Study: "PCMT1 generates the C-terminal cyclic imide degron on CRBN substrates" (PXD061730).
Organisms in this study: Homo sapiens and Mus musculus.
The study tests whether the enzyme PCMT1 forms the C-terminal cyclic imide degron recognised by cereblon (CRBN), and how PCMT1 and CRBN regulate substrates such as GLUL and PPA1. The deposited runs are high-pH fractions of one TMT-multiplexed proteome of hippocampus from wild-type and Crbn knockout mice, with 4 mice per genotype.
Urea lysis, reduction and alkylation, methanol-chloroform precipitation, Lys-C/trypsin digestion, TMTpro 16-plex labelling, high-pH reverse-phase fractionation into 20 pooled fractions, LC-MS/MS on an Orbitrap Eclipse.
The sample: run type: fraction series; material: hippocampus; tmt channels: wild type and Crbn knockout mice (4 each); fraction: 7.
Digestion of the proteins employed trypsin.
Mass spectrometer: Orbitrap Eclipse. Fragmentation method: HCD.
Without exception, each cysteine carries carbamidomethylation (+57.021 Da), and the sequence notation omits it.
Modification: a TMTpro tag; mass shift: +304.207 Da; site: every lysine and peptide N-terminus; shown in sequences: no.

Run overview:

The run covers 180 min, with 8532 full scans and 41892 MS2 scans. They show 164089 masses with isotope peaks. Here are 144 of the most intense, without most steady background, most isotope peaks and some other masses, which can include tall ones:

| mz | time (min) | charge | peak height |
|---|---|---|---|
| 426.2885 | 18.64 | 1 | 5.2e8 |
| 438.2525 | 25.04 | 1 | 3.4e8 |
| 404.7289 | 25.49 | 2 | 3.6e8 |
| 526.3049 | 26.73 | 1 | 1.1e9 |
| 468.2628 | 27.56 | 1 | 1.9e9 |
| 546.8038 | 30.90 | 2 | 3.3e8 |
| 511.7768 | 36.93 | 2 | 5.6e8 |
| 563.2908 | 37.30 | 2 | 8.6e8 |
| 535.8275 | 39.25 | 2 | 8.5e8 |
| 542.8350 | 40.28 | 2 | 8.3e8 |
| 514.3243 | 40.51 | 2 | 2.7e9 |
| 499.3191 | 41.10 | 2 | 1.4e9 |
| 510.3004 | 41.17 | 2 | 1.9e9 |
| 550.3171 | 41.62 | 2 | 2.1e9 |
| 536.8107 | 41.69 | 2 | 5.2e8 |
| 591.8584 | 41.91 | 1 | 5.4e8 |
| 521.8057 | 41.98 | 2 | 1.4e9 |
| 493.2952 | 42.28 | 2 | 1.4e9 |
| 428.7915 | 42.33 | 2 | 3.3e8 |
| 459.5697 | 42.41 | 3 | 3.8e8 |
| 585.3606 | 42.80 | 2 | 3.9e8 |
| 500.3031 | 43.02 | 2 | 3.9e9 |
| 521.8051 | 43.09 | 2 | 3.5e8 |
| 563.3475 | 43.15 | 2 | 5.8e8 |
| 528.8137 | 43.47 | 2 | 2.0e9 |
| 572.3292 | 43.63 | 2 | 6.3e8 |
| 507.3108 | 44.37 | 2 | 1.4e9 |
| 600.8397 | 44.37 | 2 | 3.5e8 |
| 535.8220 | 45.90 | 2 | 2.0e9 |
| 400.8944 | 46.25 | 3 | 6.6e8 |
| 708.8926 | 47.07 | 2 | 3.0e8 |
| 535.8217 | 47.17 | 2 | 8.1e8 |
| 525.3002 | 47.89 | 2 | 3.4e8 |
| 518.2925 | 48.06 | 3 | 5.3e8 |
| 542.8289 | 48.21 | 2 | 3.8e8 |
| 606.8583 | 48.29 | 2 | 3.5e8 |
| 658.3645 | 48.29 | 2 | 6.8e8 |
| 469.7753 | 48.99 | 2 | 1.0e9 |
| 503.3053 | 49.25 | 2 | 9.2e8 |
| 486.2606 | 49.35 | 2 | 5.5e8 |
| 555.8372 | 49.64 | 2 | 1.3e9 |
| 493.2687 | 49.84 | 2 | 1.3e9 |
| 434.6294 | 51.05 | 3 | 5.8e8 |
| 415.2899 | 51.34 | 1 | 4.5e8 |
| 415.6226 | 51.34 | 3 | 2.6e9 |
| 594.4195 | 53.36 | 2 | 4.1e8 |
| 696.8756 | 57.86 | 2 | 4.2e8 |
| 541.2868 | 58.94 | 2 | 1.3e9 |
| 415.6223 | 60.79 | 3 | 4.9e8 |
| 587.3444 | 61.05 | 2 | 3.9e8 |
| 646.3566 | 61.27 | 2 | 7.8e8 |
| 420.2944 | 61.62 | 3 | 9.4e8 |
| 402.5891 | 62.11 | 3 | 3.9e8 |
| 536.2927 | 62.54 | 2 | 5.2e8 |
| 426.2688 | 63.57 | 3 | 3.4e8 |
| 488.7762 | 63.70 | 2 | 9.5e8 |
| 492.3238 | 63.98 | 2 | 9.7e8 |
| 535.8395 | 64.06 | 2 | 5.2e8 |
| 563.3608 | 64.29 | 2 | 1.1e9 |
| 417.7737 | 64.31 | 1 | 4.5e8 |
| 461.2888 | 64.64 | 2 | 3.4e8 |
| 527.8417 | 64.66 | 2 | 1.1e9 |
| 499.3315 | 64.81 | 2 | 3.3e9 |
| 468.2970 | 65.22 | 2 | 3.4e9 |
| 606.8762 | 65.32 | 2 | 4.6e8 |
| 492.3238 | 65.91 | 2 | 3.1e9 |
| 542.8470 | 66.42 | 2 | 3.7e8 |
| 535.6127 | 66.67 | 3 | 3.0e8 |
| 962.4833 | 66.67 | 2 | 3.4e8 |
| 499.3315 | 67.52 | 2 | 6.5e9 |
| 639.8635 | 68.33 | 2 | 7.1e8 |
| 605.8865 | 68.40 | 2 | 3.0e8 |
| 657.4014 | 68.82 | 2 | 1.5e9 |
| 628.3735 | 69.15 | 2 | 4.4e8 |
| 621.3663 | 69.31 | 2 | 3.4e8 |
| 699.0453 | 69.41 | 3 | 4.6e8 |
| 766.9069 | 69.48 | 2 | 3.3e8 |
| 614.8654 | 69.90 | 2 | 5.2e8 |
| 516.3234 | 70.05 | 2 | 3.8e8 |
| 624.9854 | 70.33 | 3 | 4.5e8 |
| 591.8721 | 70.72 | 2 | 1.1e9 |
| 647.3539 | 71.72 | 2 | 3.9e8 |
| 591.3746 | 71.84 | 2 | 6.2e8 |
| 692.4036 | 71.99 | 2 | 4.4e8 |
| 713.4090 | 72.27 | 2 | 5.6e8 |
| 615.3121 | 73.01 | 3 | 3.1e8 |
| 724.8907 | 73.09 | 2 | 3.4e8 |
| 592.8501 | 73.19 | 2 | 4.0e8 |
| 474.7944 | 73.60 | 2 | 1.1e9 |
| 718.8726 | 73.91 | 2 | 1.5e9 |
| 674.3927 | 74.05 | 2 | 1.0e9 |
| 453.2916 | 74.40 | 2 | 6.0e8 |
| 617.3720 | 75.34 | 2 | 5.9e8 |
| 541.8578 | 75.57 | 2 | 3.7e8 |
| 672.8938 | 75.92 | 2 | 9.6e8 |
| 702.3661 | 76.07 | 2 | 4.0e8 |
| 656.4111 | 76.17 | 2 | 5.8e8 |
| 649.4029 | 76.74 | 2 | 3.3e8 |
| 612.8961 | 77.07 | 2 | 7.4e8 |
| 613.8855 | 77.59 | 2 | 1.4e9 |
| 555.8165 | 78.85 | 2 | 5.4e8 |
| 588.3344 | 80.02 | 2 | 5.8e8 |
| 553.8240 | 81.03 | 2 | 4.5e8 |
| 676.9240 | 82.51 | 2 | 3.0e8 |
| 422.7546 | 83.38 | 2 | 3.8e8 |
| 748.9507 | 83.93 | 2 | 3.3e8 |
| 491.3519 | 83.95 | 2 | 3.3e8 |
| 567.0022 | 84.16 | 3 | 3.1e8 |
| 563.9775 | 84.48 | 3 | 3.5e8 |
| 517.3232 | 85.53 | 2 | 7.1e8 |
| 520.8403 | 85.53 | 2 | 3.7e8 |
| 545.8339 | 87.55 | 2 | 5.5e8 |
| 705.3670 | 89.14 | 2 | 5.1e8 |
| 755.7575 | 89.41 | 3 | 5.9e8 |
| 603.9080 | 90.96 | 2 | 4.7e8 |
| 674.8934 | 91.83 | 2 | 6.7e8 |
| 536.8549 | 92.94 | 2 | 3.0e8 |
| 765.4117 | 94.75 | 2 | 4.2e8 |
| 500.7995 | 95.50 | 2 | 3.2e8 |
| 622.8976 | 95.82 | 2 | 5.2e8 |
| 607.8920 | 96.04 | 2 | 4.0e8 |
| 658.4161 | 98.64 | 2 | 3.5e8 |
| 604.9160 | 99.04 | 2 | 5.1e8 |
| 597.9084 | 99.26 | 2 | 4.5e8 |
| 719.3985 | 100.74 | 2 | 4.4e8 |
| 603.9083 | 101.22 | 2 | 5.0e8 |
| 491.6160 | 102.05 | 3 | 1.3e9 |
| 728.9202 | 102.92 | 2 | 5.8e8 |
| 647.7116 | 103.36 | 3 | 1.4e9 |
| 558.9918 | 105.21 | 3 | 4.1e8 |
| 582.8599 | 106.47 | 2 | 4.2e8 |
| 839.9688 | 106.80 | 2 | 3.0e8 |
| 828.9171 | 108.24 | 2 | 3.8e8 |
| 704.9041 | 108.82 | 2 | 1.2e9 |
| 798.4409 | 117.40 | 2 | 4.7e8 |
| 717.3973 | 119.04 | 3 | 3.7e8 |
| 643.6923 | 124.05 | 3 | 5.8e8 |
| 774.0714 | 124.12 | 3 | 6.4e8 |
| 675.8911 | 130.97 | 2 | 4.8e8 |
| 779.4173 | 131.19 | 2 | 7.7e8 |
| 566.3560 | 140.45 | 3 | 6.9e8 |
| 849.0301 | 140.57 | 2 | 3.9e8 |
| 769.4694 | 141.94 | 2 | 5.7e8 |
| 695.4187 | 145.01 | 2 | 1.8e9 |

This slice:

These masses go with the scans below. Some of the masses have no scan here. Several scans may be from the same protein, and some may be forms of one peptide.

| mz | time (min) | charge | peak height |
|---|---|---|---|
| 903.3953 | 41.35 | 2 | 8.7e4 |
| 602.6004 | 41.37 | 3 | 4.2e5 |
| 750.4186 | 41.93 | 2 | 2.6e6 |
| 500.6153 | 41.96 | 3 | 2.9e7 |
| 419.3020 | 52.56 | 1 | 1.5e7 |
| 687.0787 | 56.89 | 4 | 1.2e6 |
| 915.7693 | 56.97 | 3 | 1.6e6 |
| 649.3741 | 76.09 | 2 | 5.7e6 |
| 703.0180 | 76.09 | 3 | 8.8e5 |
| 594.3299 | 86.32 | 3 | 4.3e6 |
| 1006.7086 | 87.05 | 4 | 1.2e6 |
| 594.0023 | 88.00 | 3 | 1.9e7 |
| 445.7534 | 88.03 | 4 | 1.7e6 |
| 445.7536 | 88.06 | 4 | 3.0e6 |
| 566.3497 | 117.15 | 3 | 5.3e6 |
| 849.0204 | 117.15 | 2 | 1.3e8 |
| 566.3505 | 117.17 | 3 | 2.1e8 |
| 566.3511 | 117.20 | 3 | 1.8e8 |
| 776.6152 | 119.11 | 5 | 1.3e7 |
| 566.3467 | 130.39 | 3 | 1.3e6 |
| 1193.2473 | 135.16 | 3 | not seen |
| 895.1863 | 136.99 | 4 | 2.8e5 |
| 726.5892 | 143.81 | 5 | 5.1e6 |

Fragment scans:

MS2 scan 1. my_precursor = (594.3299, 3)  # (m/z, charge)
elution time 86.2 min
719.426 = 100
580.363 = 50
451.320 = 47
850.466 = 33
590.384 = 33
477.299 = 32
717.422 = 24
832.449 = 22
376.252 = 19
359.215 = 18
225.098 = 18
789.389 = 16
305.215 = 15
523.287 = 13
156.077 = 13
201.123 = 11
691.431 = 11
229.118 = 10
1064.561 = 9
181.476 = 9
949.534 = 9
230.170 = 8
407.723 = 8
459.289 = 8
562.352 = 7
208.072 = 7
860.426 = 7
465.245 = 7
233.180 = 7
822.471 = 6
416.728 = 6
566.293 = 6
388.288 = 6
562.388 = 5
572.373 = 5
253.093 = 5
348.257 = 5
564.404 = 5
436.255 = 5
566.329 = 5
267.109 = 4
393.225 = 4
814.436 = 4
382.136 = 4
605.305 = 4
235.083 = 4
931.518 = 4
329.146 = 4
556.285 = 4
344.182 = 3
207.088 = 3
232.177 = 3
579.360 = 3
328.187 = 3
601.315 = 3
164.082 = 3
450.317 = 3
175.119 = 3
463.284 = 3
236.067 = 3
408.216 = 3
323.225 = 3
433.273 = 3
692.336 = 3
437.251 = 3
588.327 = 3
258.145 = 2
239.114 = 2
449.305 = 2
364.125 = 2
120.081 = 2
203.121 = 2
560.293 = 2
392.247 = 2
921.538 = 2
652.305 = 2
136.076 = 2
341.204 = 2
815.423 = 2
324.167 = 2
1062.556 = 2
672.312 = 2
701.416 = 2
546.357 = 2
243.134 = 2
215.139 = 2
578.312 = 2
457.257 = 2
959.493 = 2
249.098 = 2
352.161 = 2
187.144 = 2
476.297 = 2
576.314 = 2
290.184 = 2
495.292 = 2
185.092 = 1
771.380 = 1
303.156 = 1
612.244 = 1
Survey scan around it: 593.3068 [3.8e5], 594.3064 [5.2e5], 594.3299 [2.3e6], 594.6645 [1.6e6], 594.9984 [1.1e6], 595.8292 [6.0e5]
Marked peaks:
y(1): 451.320
y(2): 580.363
y(3): 717.422
y(3)(2+): 359.215
y(4): 832.449
y(4)(2+): 416.728
y(5): 931.518
y(6): 1062.556
b(1): 376.252
b(2): 477.299
b(3): 590.384
b(4): 719.426
b(5): 850.466
b(6): 949.534
b(7): 1064.561
b(8)(2+): 601.315
y(2)-H2O: 562.352
y(4)-H2O: 814.436
y(4)-NH3: 815.423
y(4)-H2O(2+): 407.723
y(4)-NH3(2+): 408.216
y(5)-H2O(2+): 457.257
b(2)-H2O: 459.289
b(3)-H2O: 572.373
b(4)-H2O: 701.416
a(1): 348.257
a(2): 449.305
a(3): 562.388
a(4): 691.431
a(5): 822.471
a(6): 921.538
precursor-H2O(3+): 588.327
TL-CO internal: 187.144
TL internal: 215.139
N(deam)H-CO internal: 225.098
HE-CO internal: 239.114
LE internal: 243.134
HE-H2O internal: 249.098
N(deam)H internal: 253.093
HE internal: 267.109
TLE internal: 344.182
VN(deam)H internal: 352.161
N(deam)HE-H2O internal: 364.125
N(deam)HE internal: 382.136
cleaved tag: 305.215
ID: ATLEMVN(deam)HEK
Assignment confidence: 99%
From: Neurofilament medium polypeptide (Nefm, P08553)

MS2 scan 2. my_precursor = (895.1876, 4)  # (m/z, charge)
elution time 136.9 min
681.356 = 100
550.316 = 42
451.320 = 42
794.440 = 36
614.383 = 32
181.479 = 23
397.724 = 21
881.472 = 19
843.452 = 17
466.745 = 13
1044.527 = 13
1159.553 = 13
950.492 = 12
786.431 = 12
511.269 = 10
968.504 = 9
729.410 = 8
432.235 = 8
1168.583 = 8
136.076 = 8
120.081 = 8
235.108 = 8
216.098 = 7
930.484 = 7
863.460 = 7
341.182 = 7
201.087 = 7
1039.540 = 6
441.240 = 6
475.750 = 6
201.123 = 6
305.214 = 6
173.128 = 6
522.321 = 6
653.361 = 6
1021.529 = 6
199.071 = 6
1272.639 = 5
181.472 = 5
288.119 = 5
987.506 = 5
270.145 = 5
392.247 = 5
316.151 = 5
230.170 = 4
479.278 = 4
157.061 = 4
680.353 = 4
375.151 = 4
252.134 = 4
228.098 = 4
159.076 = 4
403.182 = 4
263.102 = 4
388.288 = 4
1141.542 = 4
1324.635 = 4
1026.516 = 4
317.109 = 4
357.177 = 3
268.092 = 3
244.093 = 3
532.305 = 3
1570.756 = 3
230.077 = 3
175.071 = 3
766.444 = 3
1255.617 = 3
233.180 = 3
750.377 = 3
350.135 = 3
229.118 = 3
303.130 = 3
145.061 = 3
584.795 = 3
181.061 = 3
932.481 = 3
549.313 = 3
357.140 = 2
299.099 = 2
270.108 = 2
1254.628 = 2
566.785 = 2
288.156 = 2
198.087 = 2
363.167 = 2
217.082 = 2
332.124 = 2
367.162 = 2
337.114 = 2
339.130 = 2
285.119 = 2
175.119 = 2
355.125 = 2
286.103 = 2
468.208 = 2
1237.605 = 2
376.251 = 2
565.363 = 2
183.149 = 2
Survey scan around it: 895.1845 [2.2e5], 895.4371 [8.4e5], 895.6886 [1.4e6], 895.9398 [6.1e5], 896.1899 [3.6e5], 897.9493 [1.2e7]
Marked peaks:
y(1): 451.320
y(2): 614.383
y(3): 729.410
y(4): 786.431
y(5): 843.452
y(6): 930.484
y(7): 987.506
y(8): 1044.527
b(1): 392.247
b(2): 479.278
b(3): 550.316
b(4): 681.356
b(5): 794.440
b(6): 881.472
b(7): 968.504
b(8): 1039.540
b(9): 1168.583
b(10): 1255.617
b(13): 1570.756
y(8)-H2O: 1026.516
y(9)-NH3: 1141.542
y(10)-NH3: 1254.628
b(3)-H2O: 532.305
b(6)-H2O: 863.460
b(7)-H2O: 950.492
b(8)-H2O: 1021.529
b(10)-H2O: 1237.605
b(11)-H2O: 1324.635
a(3): 522.321
a(4): 653.361
a(5): 766.444
GS internal: 145.061
SS-H2O internal: 157.061
SA internal: 159.076
LS-CO internal: 173.128
SS internal: 175.071
SQ-H2O internal: 198.087
ES-H2O internal: 199.071
AE internal: 201.087
LS internal: 201.123
SQ internal: 216.098
ES internal: 217.082
LD internal: 229.118
GGD internal: 230.077
FS internal: 235.108
DF internal: 263.102
SAE-H2O internal: 270.108
LSS-H2O internal: 270.145
SQS-H2O internal: 285.119
SAE internal: 288.119
LSS internal: 288.156
SQS internal: 303.130
SLD internal: 316.151
SGGD internal: 317.109
DFS-H2O internal: 332.124
DFS internal: 350.135
FSQ internal: 363.167
SSAE internal: 375.151
SSLD internal: 403.182
immonium F: 120.081
immonium Y: 136.076
cleaved tag: 305.214
ID: SSAMLSSAESSLDFSQSSSLLNGGSGGDYK
Assignment confidence: 99%
From: Neurofilament medium polypeptide (Nefm, P08553)

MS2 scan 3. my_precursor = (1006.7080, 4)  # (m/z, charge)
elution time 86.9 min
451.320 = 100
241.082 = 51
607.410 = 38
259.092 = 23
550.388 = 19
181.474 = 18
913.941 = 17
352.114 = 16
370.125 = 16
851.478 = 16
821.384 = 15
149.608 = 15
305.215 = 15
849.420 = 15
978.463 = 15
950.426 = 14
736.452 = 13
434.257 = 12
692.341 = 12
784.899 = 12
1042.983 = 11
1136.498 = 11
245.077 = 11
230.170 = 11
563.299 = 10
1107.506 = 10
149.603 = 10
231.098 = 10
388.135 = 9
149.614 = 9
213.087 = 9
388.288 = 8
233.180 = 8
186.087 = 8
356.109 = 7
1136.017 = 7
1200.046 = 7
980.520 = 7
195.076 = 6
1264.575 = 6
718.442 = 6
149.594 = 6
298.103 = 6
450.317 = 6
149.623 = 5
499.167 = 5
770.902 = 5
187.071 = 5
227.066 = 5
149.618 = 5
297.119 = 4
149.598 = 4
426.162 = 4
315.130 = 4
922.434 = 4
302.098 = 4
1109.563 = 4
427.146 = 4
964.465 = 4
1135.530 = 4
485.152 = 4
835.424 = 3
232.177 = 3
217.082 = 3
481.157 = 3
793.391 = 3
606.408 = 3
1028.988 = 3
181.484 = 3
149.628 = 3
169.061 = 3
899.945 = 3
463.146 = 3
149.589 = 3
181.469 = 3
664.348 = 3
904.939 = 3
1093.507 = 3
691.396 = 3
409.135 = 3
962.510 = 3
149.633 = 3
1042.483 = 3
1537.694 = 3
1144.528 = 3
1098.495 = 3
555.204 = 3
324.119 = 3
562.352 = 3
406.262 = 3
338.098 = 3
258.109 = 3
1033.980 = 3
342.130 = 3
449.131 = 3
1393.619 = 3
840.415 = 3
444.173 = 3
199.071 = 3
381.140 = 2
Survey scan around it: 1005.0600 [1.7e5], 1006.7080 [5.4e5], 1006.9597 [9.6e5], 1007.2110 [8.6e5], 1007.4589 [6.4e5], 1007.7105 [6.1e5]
Marked peaks:
y(1): 451.320
y(2): 550.388
y(3): 607.410
y(4): 736.452
y(5): 851.478
y(6): 980.520
y(7): 1109.563
y(21)(2+): 1537.694
b(1): 434.257
b(2): 563.299
b(3): 692.341
b(4): 821.384
b(5): 950.426
b(7): 1136.498
b(8)(2+): 784.899
b(9)(2+): 849.420
b(10)(2+): 913.941
b(11)(2+): 978.463
b(12)(2+): 1042.983
b(13)(2+): 1107.506
b(14)(2+): 1136.017
b(15)(2+): 1200.046
b(16)(2+): 1264.575
b(18)(2+): 1393.619
y(4)-H2O: 718.442
y(6)-H2O: 962.510
b(9)-H2O(2+): 840.415
b(10)-H2O(2+): 904.939
b(12)-H2O(2+): 1033.980
b(13)-H2O(2+): 1098.495
a(1): 406.262
a(3): 664.348
a(4): 793.391
a(5): 922.434
EG-H2O internal: 169.061
GQ internal: 186.087
EG internal: 187.071
ED-CO internal: 217.082
ED-H2O internal: 227.066
EE-CO internal: 231.098
EE-H2O internal: 241.082
ED internal: 245.077
QE internal: 258.109
EE internal: 259.092
EGQ-H2O internal: 297.119
DEG internal: 302.098
EGQ internal: 315.130
EEE-H2O internal: 370.125
EEE internal: 388.135
EEGQ internal: 444.173
EK internal: 562.352
EKE internal: 691.396
cleaved tag: 305.215
ID: EEEEEGEKEEEEEGQEEEEEEDEGVK
Assignment confidence: 99%
From: Neurofilament medium polypeptide (Nefm, P08553)

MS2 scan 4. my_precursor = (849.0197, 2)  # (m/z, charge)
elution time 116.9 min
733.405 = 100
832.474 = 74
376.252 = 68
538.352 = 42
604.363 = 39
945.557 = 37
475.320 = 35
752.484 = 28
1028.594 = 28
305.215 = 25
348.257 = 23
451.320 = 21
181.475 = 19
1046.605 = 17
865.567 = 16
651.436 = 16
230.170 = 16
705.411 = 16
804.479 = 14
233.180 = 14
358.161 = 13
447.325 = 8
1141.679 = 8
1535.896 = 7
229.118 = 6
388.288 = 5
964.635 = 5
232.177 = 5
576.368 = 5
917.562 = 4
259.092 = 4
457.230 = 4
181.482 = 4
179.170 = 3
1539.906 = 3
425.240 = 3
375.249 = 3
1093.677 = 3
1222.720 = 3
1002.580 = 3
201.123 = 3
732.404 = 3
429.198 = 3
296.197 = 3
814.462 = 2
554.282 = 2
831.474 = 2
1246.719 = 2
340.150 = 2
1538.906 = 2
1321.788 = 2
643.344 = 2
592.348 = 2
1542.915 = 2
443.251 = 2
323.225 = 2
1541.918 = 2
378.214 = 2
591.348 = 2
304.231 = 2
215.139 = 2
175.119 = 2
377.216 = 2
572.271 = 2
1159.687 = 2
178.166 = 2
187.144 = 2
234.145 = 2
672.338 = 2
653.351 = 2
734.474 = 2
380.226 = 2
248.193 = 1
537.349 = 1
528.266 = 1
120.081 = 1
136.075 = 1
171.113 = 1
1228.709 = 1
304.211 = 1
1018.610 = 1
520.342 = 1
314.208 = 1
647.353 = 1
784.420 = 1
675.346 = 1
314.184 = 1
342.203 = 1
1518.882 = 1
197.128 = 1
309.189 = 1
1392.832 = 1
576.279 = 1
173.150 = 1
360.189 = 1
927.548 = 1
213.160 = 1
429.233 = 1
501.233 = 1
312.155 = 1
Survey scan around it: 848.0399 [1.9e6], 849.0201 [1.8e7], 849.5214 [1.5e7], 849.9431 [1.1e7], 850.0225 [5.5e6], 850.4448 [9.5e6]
Marked peaks:
y(1): 451.320
y(2): 538.352
y(3): 651.436
y(4): 752.484
y(5): 865.567
y(6): 964.635
y(7): 1093.677
y(8): 1222.720
y(9): 1321.788
b(1): 376.252
b(2): 475.320
b(3): 604.363
b(4): 733.405
b(5): 832.474
b(6): 945.557
b(7): 1046.605
b(8): 1159.687
b(9): 1246.719
y(2)-H2O: 520.342
y(4)-H2O: 734.474
b(5)-H2O: 814.462
b(6)-H2O: 927.548
b(7)-H2O: 1028.594
b(8)-H2O: 1141.679
b(9)-H2O: 1228.709
a(1): 348.257
a(2): 447.325
a(3): 576.368
a(4): 705.411
a(5): 804.479
a(6): 917.562
a(7): 1018.610
IT-CO internal: 187.144
IT-H2O internal: 197.128
IS internal: 201.123
VI internal: 213.160
IT internal: 215.139
VE internal: 229.118
EE internal: 259.092
VIT-H2O internal: 296.197
VIT internal: 314.208
VEE-H2O internal: 340.150
EVI internal: 342.203
VEE internal: 358.161
EVIT internal: 443.251
VEEV internal: 457.230
cleaved tag: 305.215
ID: AVEEVITISK
Assignment confidence: 99%
From: Neurofilament medium polypeptide (Nefm, P08553)

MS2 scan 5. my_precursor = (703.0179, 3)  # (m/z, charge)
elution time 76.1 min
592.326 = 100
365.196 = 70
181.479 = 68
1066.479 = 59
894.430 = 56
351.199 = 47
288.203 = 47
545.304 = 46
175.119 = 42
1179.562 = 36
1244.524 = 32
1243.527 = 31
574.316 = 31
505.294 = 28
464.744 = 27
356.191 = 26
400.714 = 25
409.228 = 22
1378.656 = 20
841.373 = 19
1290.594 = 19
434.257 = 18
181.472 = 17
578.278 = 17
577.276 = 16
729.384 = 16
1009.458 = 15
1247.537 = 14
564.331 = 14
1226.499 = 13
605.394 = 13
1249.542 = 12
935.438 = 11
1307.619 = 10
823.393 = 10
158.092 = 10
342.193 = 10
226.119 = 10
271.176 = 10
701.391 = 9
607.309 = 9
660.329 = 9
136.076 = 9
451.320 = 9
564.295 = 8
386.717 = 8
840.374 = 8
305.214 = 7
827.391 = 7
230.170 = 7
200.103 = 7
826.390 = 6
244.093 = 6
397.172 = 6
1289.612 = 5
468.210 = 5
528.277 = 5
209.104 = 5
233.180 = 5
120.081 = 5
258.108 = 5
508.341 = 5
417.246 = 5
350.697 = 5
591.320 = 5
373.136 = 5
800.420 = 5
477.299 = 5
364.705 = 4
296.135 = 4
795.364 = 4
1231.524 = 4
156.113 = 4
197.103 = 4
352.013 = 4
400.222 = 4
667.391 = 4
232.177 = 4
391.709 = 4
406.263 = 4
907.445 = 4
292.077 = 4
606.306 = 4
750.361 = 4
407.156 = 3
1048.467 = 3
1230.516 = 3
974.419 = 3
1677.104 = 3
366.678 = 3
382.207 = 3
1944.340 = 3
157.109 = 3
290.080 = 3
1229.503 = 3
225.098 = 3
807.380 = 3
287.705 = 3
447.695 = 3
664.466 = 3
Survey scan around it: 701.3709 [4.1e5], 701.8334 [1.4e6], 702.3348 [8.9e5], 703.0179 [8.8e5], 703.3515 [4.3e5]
Marked peaks:
y(1): 175.119
y(2): 288.203
y(3): 417.246
y(4): 545.304
y(5): 660.329
y(6): 823.393
y(7): 894.430
y(8): 1009.458
y(9): 1066.479
y(10): 1179.562
y(11): 1307.619
y(12): 1378.656
b(1): 434.257
b(2): 505.294
b(3): 592.326
b(4): 729.384
b(4)(2+): 365.196
b(5): 800.420
b(5)(2+): 400.714
b(6)(2+): 464.744
b(9)(2+): 607.309
y(1)-H2O: 157.109
y(1)-NH3: 158.092
y(2)-NH3: 271.176
y(3)-NH3: 400.222
y(4)-NH3: 528.277
y(9)-H2O: 1048.467
y(11)-H2O: 1289.612
y(11)-NH3: 1290.594
b(3)-H2O: 574.316
b(4)-H2O(2+): 356.191
b(5)-H2O(2+): 391.709
a(1): 406.263
a(2): 477.299
a(3): 564.331
a(4): 701.391
SH-CO internal: 197.103
AQ internal: 200.103
HA internal: 209.104
SH internal: 225.098
DQ internal: 244.093
QE internal: 258.108
ASH internal: 296.135
DQE internal: 373.136
YDQ internal: 407.156
immonium Y: 136.076
cleaved tag: 305.214
ID: Q(deam)ASHAQLGDAYDQEIR
Assignment confidence: 99%
From: Neurofilament medium polypeptide (Nefm, P08553)

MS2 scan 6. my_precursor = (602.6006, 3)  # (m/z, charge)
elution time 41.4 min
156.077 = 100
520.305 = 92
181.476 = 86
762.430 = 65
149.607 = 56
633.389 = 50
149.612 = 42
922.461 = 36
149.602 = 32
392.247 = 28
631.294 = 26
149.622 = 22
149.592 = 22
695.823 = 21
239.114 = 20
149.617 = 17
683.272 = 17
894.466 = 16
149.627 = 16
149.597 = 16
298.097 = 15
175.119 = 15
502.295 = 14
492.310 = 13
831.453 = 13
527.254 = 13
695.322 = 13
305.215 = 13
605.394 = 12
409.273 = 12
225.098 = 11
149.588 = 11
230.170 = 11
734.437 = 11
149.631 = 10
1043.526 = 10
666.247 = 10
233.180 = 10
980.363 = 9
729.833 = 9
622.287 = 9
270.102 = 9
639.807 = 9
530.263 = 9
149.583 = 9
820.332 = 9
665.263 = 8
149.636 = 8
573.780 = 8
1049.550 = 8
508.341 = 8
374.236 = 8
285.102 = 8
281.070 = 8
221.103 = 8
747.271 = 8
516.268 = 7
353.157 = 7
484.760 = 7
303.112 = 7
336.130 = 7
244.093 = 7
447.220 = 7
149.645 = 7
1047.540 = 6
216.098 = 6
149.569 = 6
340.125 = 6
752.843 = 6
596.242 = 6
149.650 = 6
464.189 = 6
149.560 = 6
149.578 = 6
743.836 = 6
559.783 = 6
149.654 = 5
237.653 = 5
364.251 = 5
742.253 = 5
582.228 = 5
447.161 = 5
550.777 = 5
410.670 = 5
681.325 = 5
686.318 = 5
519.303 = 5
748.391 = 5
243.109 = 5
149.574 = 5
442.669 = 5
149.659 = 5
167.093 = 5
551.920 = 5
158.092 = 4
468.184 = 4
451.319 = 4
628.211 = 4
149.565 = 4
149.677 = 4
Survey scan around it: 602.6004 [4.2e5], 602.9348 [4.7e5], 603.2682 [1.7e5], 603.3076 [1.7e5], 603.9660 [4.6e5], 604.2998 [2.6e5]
Marked peaks:
y(1): 156.077
y(2): 303.112
y(6): 747.271
y(7)(2+): 442.669
b(1): 392.247
b(2): 520.305
b(3): 633.389
b(4): 762.430
b(5): 922.461
b(6)(2+): 530.263
b(7)(2+): 573.780
b(8)(2+): 631.294
b(9)(2+): 695.322
y(2)-CH4SO: 239.114
y(2)-H2O: 285.102
y(3)-CH4SO: 353.157
y(5)-CH4SO: 596.242
y(6)-CH4SO: 683.272
y(7)-CH4SO: 820.332
y(7)-CH4SO(2+): 410.670
y(8)-CH4SO: 980.363
b(2)-H2O: 502.295
b(8)-H2O(2+): 622.287
b(9)-H2O(2+): 686.318
b(10)-NH3(2+): 743.836
a(1): 364.251
a(2): 492.310
a(3): 605.394
a(4): 734.437
a(5): 894.466
HSD internal: 340.125
HSDQ internal: 468.184
cleaved tag: 305.215
b(9)(2+) isotope: 695.823
ID: SQLECHSDQNM(ox)H
Assignment confidence: 99%
From: Neurofilament medium polypeptide (Nefm, P08553)

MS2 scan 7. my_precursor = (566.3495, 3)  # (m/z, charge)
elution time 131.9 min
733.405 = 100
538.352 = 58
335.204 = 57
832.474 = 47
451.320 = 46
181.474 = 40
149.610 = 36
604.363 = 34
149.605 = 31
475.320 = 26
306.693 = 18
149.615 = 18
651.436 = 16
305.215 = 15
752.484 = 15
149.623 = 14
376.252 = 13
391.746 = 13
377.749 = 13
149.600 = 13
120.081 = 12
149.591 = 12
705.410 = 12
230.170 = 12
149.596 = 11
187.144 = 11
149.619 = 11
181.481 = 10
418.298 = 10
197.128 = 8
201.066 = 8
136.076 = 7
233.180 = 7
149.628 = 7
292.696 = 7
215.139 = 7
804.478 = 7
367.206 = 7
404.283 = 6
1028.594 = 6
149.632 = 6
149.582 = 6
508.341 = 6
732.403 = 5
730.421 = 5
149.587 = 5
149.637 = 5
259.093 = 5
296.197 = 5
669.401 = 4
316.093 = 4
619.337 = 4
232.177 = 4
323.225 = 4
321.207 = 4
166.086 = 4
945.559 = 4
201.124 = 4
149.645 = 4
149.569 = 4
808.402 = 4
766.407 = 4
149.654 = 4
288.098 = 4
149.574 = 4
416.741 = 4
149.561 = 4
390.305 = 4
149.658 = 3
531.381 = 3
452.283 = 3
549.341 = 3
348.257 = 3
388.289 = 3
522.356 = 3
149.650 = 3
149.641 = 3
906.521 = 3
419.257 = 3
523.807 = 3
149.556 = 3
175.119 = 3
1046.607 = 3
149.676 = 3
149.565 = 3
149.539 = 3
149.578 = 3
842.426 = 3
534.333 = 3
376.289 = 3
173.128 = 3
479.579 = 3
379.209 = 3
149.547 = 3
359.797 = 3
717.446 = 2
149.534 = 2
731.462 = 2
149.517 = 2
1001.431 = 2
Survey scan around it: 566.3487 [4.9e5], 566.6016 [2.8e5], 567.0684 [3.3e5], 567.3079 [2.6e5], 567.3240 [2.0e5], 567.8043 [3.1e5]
The same neutral mass as scan 4, at another charge, but 15 min later. Shared peaks include that scan's b(4), b(5), b(6), b(7), y(1), y(2), y(3) and y(4).
Marked peaks:
y(1): 451.320
y(2): 538.352
y(3): 651.436
y(4): 752.484
b(1): 376.252
b(2): 475.320
b(3): 604.363
b(4): 733.405
b(5): 832.474
b(6): 945.559
b(7): 1046.607
b(7)-H2O: 1028.594
a(1): 348.257
a(4): 705.410
a(5): 804.478
cleaved tag: 305.215
ID: AVEEVITISK
Assignment confidence: 99%
From: Neurofilament medium polypeptide (Nefm, P08553)

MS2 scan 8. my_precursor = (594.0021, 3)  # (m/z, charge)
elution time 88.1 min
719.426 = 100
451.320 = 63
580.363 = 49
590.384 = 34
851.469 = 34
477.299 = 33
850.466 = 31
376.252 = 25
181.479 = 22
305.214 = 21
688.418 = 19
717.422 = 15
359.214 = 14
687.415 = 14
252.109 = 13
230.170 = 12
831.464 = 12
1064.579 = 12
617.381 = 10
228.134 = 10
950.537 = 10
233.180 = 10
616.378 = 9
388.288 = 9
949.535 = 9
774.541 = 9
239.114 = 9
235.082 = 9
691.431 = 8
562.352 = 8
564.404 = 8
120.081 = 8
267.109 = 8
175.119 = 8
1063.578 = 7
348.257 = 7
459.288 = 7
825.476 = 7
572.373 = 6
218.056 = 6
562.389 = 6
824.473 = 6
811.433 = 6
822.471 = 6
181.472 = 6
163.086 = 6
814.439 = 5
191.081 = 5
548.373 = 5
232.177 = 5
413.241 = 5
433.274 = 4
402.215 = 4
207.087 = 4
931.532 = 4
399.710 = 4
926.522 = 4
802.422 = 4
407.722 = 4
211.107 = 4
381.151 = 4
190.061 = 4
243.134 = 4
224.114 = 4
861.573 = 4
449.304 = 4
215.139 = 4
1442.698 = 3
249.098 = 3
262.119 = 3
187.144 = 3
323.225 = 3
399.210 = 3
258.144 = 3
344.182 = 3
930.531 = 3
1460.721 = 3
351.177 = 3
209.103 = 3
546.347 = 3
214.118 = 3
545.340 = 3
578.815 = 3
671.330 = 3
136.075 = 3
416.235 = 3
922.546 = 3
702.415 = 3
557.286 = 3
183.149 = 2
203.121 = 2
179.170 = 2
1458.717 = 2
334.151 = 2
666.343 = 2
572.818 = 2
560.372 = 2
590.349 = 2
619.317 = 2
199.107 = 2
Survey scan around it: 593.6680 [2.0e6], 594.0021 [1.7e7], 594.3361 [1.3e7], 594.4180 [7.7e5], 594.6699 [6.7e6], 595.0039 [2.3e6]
Compared with scan 1, this peptide measures about 0.98 Da lighter. The peaks in common include that scan's b(3), b(4), b(5), b(6), y(1), y(2), y(3) and y(3)(2+). Shifted by that mass, divided by the ion's charge: scan 1's b(7) to 1063.578, y(4) to 831.464, y(4)(2+) to 416.235, y(5) to 930.531.
Marked peaks:
y(1): 451.320
y(2): 580.363
y(3): 717.422
y(3)(2+): 359.214
y(4): 831.464
y(4)(2+): 416.235
y(5): 930.531
b(1): 376.252
b(2): 477.299
b(3): 590.384
b(4): 719.426
b(5): 850.466
b(6): 949.535
b(7): 1063.578
y(2)-H2O: 562.352
y(4)-NH3: 814.439
y(4)-NH3(2+): 407.722
b(2)-H2O: 459.288
b(3)-H2O: 572.373
b(6)-H2O: 931.532
a(1): 348.257
a(2): 449.304
a(3): 562.389
a(4): 691.431
a(5): 822.471
TL-CO internal: 187.144
VN internal: 214.118
TL internal: 215.139
NH-CO internal: 224.114
HE-CO internal: 239.114
LE internal: 243.134
HE-H2O internal: 249.098
NH internal: 252.109
HE internal: 267.109
TLE internal: 344.182
VNH internal: 351.177
NHE internal: 381.151
cleaved tag: 305.214
b(5) isotope: 851.469
b(6) isotope: 950.537
ID: ATLEMVNHEK
Assignment confidence: 99%
From: Neurofilament medium polypeptide (Nefm, P08553)

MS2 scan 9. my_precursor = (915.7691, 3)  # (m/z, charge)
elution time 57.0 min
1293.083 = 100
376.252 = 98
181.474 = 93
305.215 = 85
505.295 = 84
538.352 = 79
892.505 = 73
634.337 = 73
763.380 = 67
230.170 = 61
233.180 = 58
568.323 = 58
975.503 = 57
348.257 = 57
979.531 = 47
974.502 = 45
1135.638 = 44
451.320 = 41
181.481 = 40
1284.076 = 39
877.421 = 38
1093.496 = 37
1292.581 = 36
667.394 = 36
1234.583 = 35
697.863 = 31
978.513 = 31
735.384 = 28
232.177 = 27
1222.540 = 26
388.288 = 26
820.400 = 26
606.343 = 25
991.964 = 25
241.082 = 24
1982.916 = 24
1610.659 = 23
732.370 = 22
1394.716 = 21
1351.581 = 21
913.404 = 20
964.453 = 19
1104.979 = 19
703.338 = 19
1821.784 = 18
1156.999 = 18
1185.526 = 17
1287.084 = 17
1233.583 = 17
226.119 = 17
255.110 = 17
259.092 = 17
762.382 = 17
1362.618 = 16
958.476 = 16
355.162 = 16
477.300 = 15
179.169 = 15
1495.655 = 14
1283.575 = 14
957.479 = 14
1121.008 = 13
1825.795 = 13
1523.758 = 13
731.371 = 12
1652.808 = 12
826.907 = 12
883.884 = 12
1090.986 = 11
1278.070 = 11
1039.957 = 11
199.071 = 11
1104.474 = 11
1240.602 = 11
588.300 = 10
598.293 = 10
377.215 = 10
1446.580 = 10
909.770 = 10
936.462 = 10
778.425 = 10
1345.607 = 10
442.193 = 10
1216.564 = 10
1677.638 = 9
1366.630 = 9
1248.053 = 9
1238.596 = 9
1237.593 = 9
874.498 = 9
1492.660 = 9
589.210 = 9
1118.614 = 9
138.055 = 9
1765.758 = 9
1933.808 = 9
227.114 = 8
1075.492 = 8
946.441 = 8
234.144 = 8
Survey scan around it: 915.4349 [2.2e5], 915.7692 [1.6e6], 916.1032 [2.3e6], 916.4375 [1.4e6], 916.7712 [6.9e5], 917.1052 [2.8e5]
Marked peaks:
y(1): 451.320
y(2): 538.352
y(3): 667.394
y(5): 892.505
y(6): 979.531
y(7): 1135.638
y(7)(2+): 568.323
y(10): 1394.716
y(10)(2+): 697.863
y(11): 1523.758
y(11)(2+): 762.382
y(12): 1652.808
y(12)(2+): 826.907
y(16): 1982.916
y(16)(2+): 991.964
y(18)(2+): 1121.008
y(19)(2+): 1185.526
b(1): 376.252
b(2): 505.295
b(3): 634.337
b(4): 763.380
b(5): 820.400
b(6): 877.421
b(7): 964.453
b(8): 1093.496
b(9): 1222.540
b(10): 1351.581
b(13): 1610.659
b(14)(2+): 883.884
b(17)(2+): 1039.957
b(18)(2+): 1104.474
y(4)-NH3: 778.425
y(5)-H2O: 874.498
y(7)-NH3: 1118.614
b(7)-H2O: 946.441
b(8)-H2O: 1075.492
b(16)-NH3: 1933.808
a(1): 348.257
a(2): 477.300
a(3): 606.343
a(4): 735.384
a(7): 936.462
precursor-H2O(3+): 909.770
PQ internal: 226.119
EE-H2O internal: 241.082
EE internal: 259.092
PQE internal: 355.162
SPQE internal: 442.193
cleaved tag: 305.215
b(18)(2+) isotope: 1104.979
ID: AEEEGGSEEEGSDRSPQESK
Assignment confidence: 99%
From: Neurofilament medium polypeptide (Nefm, P08553)

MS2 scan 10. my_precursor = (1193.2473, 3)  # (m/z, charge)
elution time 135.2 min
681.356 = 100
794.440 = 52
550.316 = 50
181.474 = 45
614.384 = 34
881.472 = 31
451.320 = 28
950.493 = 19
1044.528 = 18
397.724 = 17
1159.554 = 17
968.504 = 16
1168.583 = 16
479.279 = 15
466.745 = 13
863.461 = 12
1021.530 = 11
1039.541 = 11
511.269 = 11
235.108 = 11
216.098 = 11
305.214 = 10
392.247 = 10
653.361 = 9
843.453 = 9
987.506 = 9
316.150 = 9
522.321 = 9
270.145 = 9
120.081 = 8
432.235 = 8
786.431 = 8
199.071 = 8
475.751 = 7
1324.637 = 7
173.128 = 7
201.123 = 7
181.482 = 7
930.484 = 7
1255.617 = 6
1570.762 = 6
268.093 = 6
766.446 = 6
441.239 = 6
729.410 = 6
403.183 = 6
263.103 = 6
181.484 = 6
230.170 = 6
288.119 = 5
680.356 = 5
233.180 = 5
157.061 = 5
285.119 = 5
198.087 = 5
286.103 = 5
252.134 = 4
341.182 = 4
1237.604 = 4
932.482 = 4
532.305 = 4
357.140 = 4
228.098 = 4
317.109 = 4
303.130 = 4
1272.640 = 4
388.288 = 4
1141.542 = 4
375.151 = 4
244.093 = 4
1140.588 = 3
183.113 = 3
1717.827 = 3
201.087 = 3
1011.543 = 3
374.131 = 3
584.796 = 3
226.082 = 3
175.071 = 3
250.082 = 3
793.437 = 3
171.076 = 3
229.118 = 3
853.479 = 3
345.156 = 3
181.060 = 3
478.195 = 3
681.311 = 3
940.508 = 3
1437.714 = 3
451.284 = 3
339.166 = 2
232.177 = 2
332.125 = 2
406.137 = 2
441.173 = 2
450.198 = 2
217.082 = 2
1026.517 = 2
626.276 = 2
The same neutral mass as scan 2, at another charge, but 2 min earlier. The peaks in common include scan 2's y(1), y(2), y(3), y(4), y(5), y(6), y(7) and y(8).
Marked peaks:
y(1): 451.320
y(2): 614.384
y(3): 729.410
y(4): 786.431
y(5): 843.453
y(6): 930.484
y(7): 987.506
y(8): 1044.528
b(1): 392.247
b(2): 479.279
b(3): 550.316
b(4): 681.356
b(5): 794.440
b(6): 881.472
b(7): 968.504
b(8): 1039.541
b(9): 1168.583
b(10): 1255.617
b(13): 1570.762
b(14): 1717.827
y(8)-H2O: 1026.517
y(9)-NH3: 1141.542
b(3)-H2O: 532.305
b(6)-H2O: 863.461
b(7)-H2O: 950.493
b(8)-H2O: 1021.530
b(10)-H2O: 1237.604
b(11)-H2O: 1324.637
b(12)-H2O: 1437.714
a(2): 451.284
a(3): 522.321
a(4): 653.361
a(5): 766.446
a(6): 853.479
a(7): 940.508
a(8): 1011.543
a(9): 1140.588
SS-H2O internal: 157.061
LS-CO internal: 173.128
SS internal: 175.071
LS-H2O internal: 183.113
SQ-H2O internal: 198.087
ES-H2O internal: 199.071
AE internal: 201.087
LS internal: 201.123
SQ internal: 216.098
ES internal: 217.082
LD internal: 229.118
FS internal: 235.108
DF internal: 263.103
SQS-H2O internal: 285.119
SAE internal: 288.119
SQS internal: 303.130
SLD internal: 316.150
SGGD internal: 317.109
SSAE internal: 375.151
SSLD internal: 403.183
FSQS internal: 450.198
DFSQ internal: 478.195
immonium F: 120.081
cleaved tag: 305.214
ID: SSAMLSSAESSLDFSQSSSLLNGGSGGDYK
Assignment confidence: 90%
From: Neurofilament medium polypeptide (Nefm, P08553)

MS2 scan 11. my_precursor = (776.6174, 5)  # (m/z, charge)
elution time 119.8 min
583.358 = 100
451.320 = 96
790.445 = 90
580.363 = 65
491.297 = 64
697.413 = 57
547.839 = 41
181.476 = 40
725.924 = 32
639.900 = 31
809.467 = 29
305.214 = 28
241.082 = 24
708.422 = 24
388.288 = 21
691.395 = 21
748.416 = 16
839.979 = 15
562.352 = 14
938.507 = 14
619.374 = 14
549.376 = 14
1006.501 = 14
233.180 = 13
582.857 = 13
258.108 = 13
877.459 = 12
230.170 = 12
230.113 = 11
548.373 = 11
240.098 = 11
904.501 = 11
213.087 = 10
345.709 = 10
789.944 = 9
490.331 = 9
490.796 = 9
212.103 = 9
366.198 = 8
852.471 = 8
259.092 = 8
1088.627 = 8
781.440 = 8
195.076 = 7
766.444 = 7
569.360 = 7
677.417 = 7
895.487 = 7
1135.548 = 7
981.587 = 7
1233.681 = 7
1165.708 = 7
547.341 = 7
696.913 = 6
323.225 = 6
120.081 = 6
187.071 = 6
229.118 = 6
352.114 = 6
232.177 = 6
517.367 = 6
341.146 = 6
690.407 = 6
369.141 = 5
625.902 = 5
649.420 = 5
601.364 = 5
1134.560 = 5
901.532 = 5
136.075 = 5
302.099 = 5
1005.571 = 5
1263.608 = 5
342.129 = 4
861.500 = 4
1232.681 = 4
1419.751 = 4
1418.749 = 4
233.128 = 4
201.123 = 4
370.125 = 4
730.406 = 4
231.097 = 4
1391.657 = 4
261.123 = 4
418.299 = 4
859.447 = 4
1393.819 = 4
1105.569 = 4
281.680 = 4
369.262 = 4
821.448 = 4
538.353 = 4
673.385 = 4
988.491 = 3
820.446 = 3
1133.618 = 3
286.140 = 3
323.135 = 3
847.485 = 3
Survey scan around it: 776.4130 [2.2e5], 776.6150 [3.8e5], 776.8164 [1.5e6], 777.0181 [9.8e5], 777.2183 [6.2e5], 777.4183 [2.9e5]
Marked peaks:
y(1): 451.320
y(2): 580.363
y(3): 708.422
y(4): 809.467
y(5): 938.507
b(1)(2+): 369.262
b(3): 981.587
b(3)(2+): 491.297
b(4)(2+): 547.839
b(5): 1165.708
b(5)(2+): 583.358
b(6)(2+): 639.900
b(7): 1393.819
b(7)(2+): 697.413
b(8)(2+): 725.924
b(9)(2+): 790.445
b(10)(2+): 839.979
b(11)(2+): 904.501
b(13)(3+): 766.444
b(15)(3+): 852.471
b(16)(3+): 895.487
y(2)-H2O: 562.352
y(2)-H2O(2+): 281.680
y(3)-H2O: 690.407
y(3)-NH3: 691.395
y(3)-H2O(2+): 345.709
b(9)-H2O(2+): 781.440
GE internal: 187.071
DI-CO internal: 201.123
TQ-H2O internal: 212.103
ET-H2O internal: 213.087
DI internal: 229.118
TQ internal: 230.113
ET internal: 231.097
EQ-H2O internal: 240.098
EE-H2O internal: 241.082
EQ internal: 258.108
EE internal: 259.092
IN(deam)G internal: 286.140
N(deam)GE internal: 302.099
GK internal: 490.331
EGK-H2O internal: 601.364
EGK internal: 619.374
EGKE internal: 748.416
cleaved tag: 305.214
ID: KEDIAIN(deam)GEVEGKEEEEQETQEK
Assignment confidence: 99%
From: Neurofilament medium polypeptide (Nefm, P08553)

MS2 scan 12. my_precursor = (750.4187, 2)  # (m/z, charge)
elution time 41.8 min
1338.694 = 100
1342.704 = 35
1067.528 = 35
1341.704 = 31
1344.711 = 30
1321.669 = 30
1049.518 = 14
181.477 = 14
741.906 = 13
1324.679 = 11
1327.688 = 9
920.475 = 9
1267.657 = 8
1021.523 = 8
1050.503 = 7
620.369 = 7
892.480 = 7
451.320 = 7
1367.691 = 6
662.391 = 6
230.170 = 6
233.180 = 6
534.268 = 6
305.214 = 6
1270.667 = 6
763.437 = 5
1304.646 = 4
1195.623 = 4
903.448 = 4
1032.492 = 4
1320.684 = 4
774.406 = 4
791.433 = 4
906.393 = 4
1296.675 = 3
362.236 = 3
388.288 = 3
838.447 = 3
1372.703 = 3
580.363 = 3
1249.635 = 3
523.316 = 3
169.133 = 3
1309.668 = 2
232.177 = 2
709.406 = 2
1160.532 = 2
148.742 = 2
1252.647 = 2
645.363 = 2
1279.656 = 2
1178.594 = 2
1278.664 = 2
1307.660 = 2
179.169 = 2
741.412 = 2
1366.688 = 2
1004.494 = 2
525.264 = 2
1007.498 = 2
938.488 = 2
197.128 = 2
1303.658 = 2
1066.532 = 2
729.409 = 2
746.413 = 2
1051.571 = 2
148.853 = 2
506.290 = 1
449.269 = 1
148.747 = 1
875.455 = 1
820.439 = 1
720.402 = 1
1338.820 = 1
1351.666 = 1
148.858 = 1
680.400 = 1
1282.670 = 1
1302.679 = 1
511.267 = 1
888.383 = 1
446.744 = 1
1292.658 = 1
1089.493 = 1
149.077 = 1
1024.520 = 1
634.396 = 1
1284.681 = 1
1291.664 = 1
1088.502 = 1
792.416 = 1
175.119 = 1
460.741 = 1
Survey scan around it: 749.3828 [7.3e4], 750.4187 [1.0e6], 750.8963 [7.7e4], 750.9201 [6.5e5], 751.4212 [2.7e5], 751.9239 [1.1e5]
Marked peaks:
y(1): 451.320
y(2): 580.363
y(3): 709.406
y(4): 838.447
y(6): 1051.571
b(1): 362.236
b(2): 449.269
b(3): 506.290
b(4): 662.391
b(5): 791.433
b(6): 920.475
b(6)(2+): 460.741
b(7): 1049.518
b(7)(2+): 525.264
y(4)-H2O: 820.439
b(4)-NH3: 645.363
b(5)-NH3: 774.406
b(6)-NH3: 903.448
b(7)-NH3: 1032.492
a(4): 634.396
a(5): 763.437
a(6): 892.480
a(7): 1021.523
precursor-H2O(2+): 741.412
precursor-NH3(2+): 741.906
cleaved tag: 305.214
ID: GSGREEEK
Assignment confidence: 99%
From: Neurofilament medium polypeptide (Nefm, P08553)

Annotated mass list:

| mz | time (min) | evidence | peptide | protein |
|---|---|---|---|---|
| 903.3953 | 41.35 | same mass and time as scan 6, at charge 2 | SQLECHSDQNM(ox)H | Nefm |
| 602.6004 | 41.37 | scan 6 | SQLECHSDQNM(ox)H | Nefm |
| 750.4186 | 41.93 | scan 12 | GSGREEEK | Nefm |
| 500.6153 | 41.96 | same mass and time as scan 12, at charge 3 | GSGREEEK | Nefm |
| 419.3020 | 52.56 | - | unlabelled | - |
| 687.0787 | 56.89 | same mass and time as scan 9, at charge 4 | AEEEGGSEEEGSDRSPQESK | Nefm |
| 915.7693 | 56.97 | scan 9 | AEEEGGSEEEGSDRSPQESK | Nefm |
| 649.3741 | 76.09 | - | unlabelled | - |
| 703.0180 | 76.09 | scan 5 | Q(deam)ASHAQLGDAYDQEIR | Nefm |
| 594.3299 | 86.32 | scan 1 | ATLEMVN(deam)HEK | Nefm |
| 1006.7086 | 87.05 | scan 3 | EEEEEGEKEEEEEGQEEEEEEDEGVK | Nefm |
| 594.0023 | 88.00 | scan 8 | ATLEMVNHEK | Nefm |
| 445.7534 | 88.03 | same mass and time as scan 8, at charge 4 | ATLEMVNHEK | Nefm |
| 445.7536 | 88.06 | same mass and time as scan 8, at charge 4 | ATLEMVNHEK | Nefm |
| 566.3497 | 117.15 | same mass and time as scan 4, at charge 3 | AVEEVITISK | Nefm |
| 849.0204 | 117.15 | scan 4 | AVEEVITISK | Nefm |
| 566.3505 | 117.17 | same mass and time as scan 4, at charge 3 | AVEEVITISK | Nefm |
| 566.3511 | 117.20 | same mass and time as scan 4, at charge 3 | AVEEVITISK | Nefm |
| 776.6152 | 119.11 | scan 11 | KEDIAIN(deam)GEVEGKEEEEQETQEK | Nefm |
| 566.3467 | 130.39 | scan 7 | AVEEVITISK | Nefm |
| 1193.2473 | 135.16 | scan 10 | SSAMLSSAESSLDFSQSSSLLNGGSGGDYK | Nefm |
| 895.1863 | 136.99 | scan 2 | SSAMLSSAESSLDFSQSSSLLNGGSGGDYK | Nefm |
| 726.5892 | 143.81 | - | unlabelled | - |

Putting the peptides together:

- Scans 1, 2, 3, 4, 5, 6, 7, 8, 9, 10, 11 and 12: 9 peptides of Neurofilament medium polypeptide (Nefm, P08553). These scans cover residues 64-93, 138-153, 157-166, 273-284, 511-536, 675-684 and 709-759 of its 848 residues.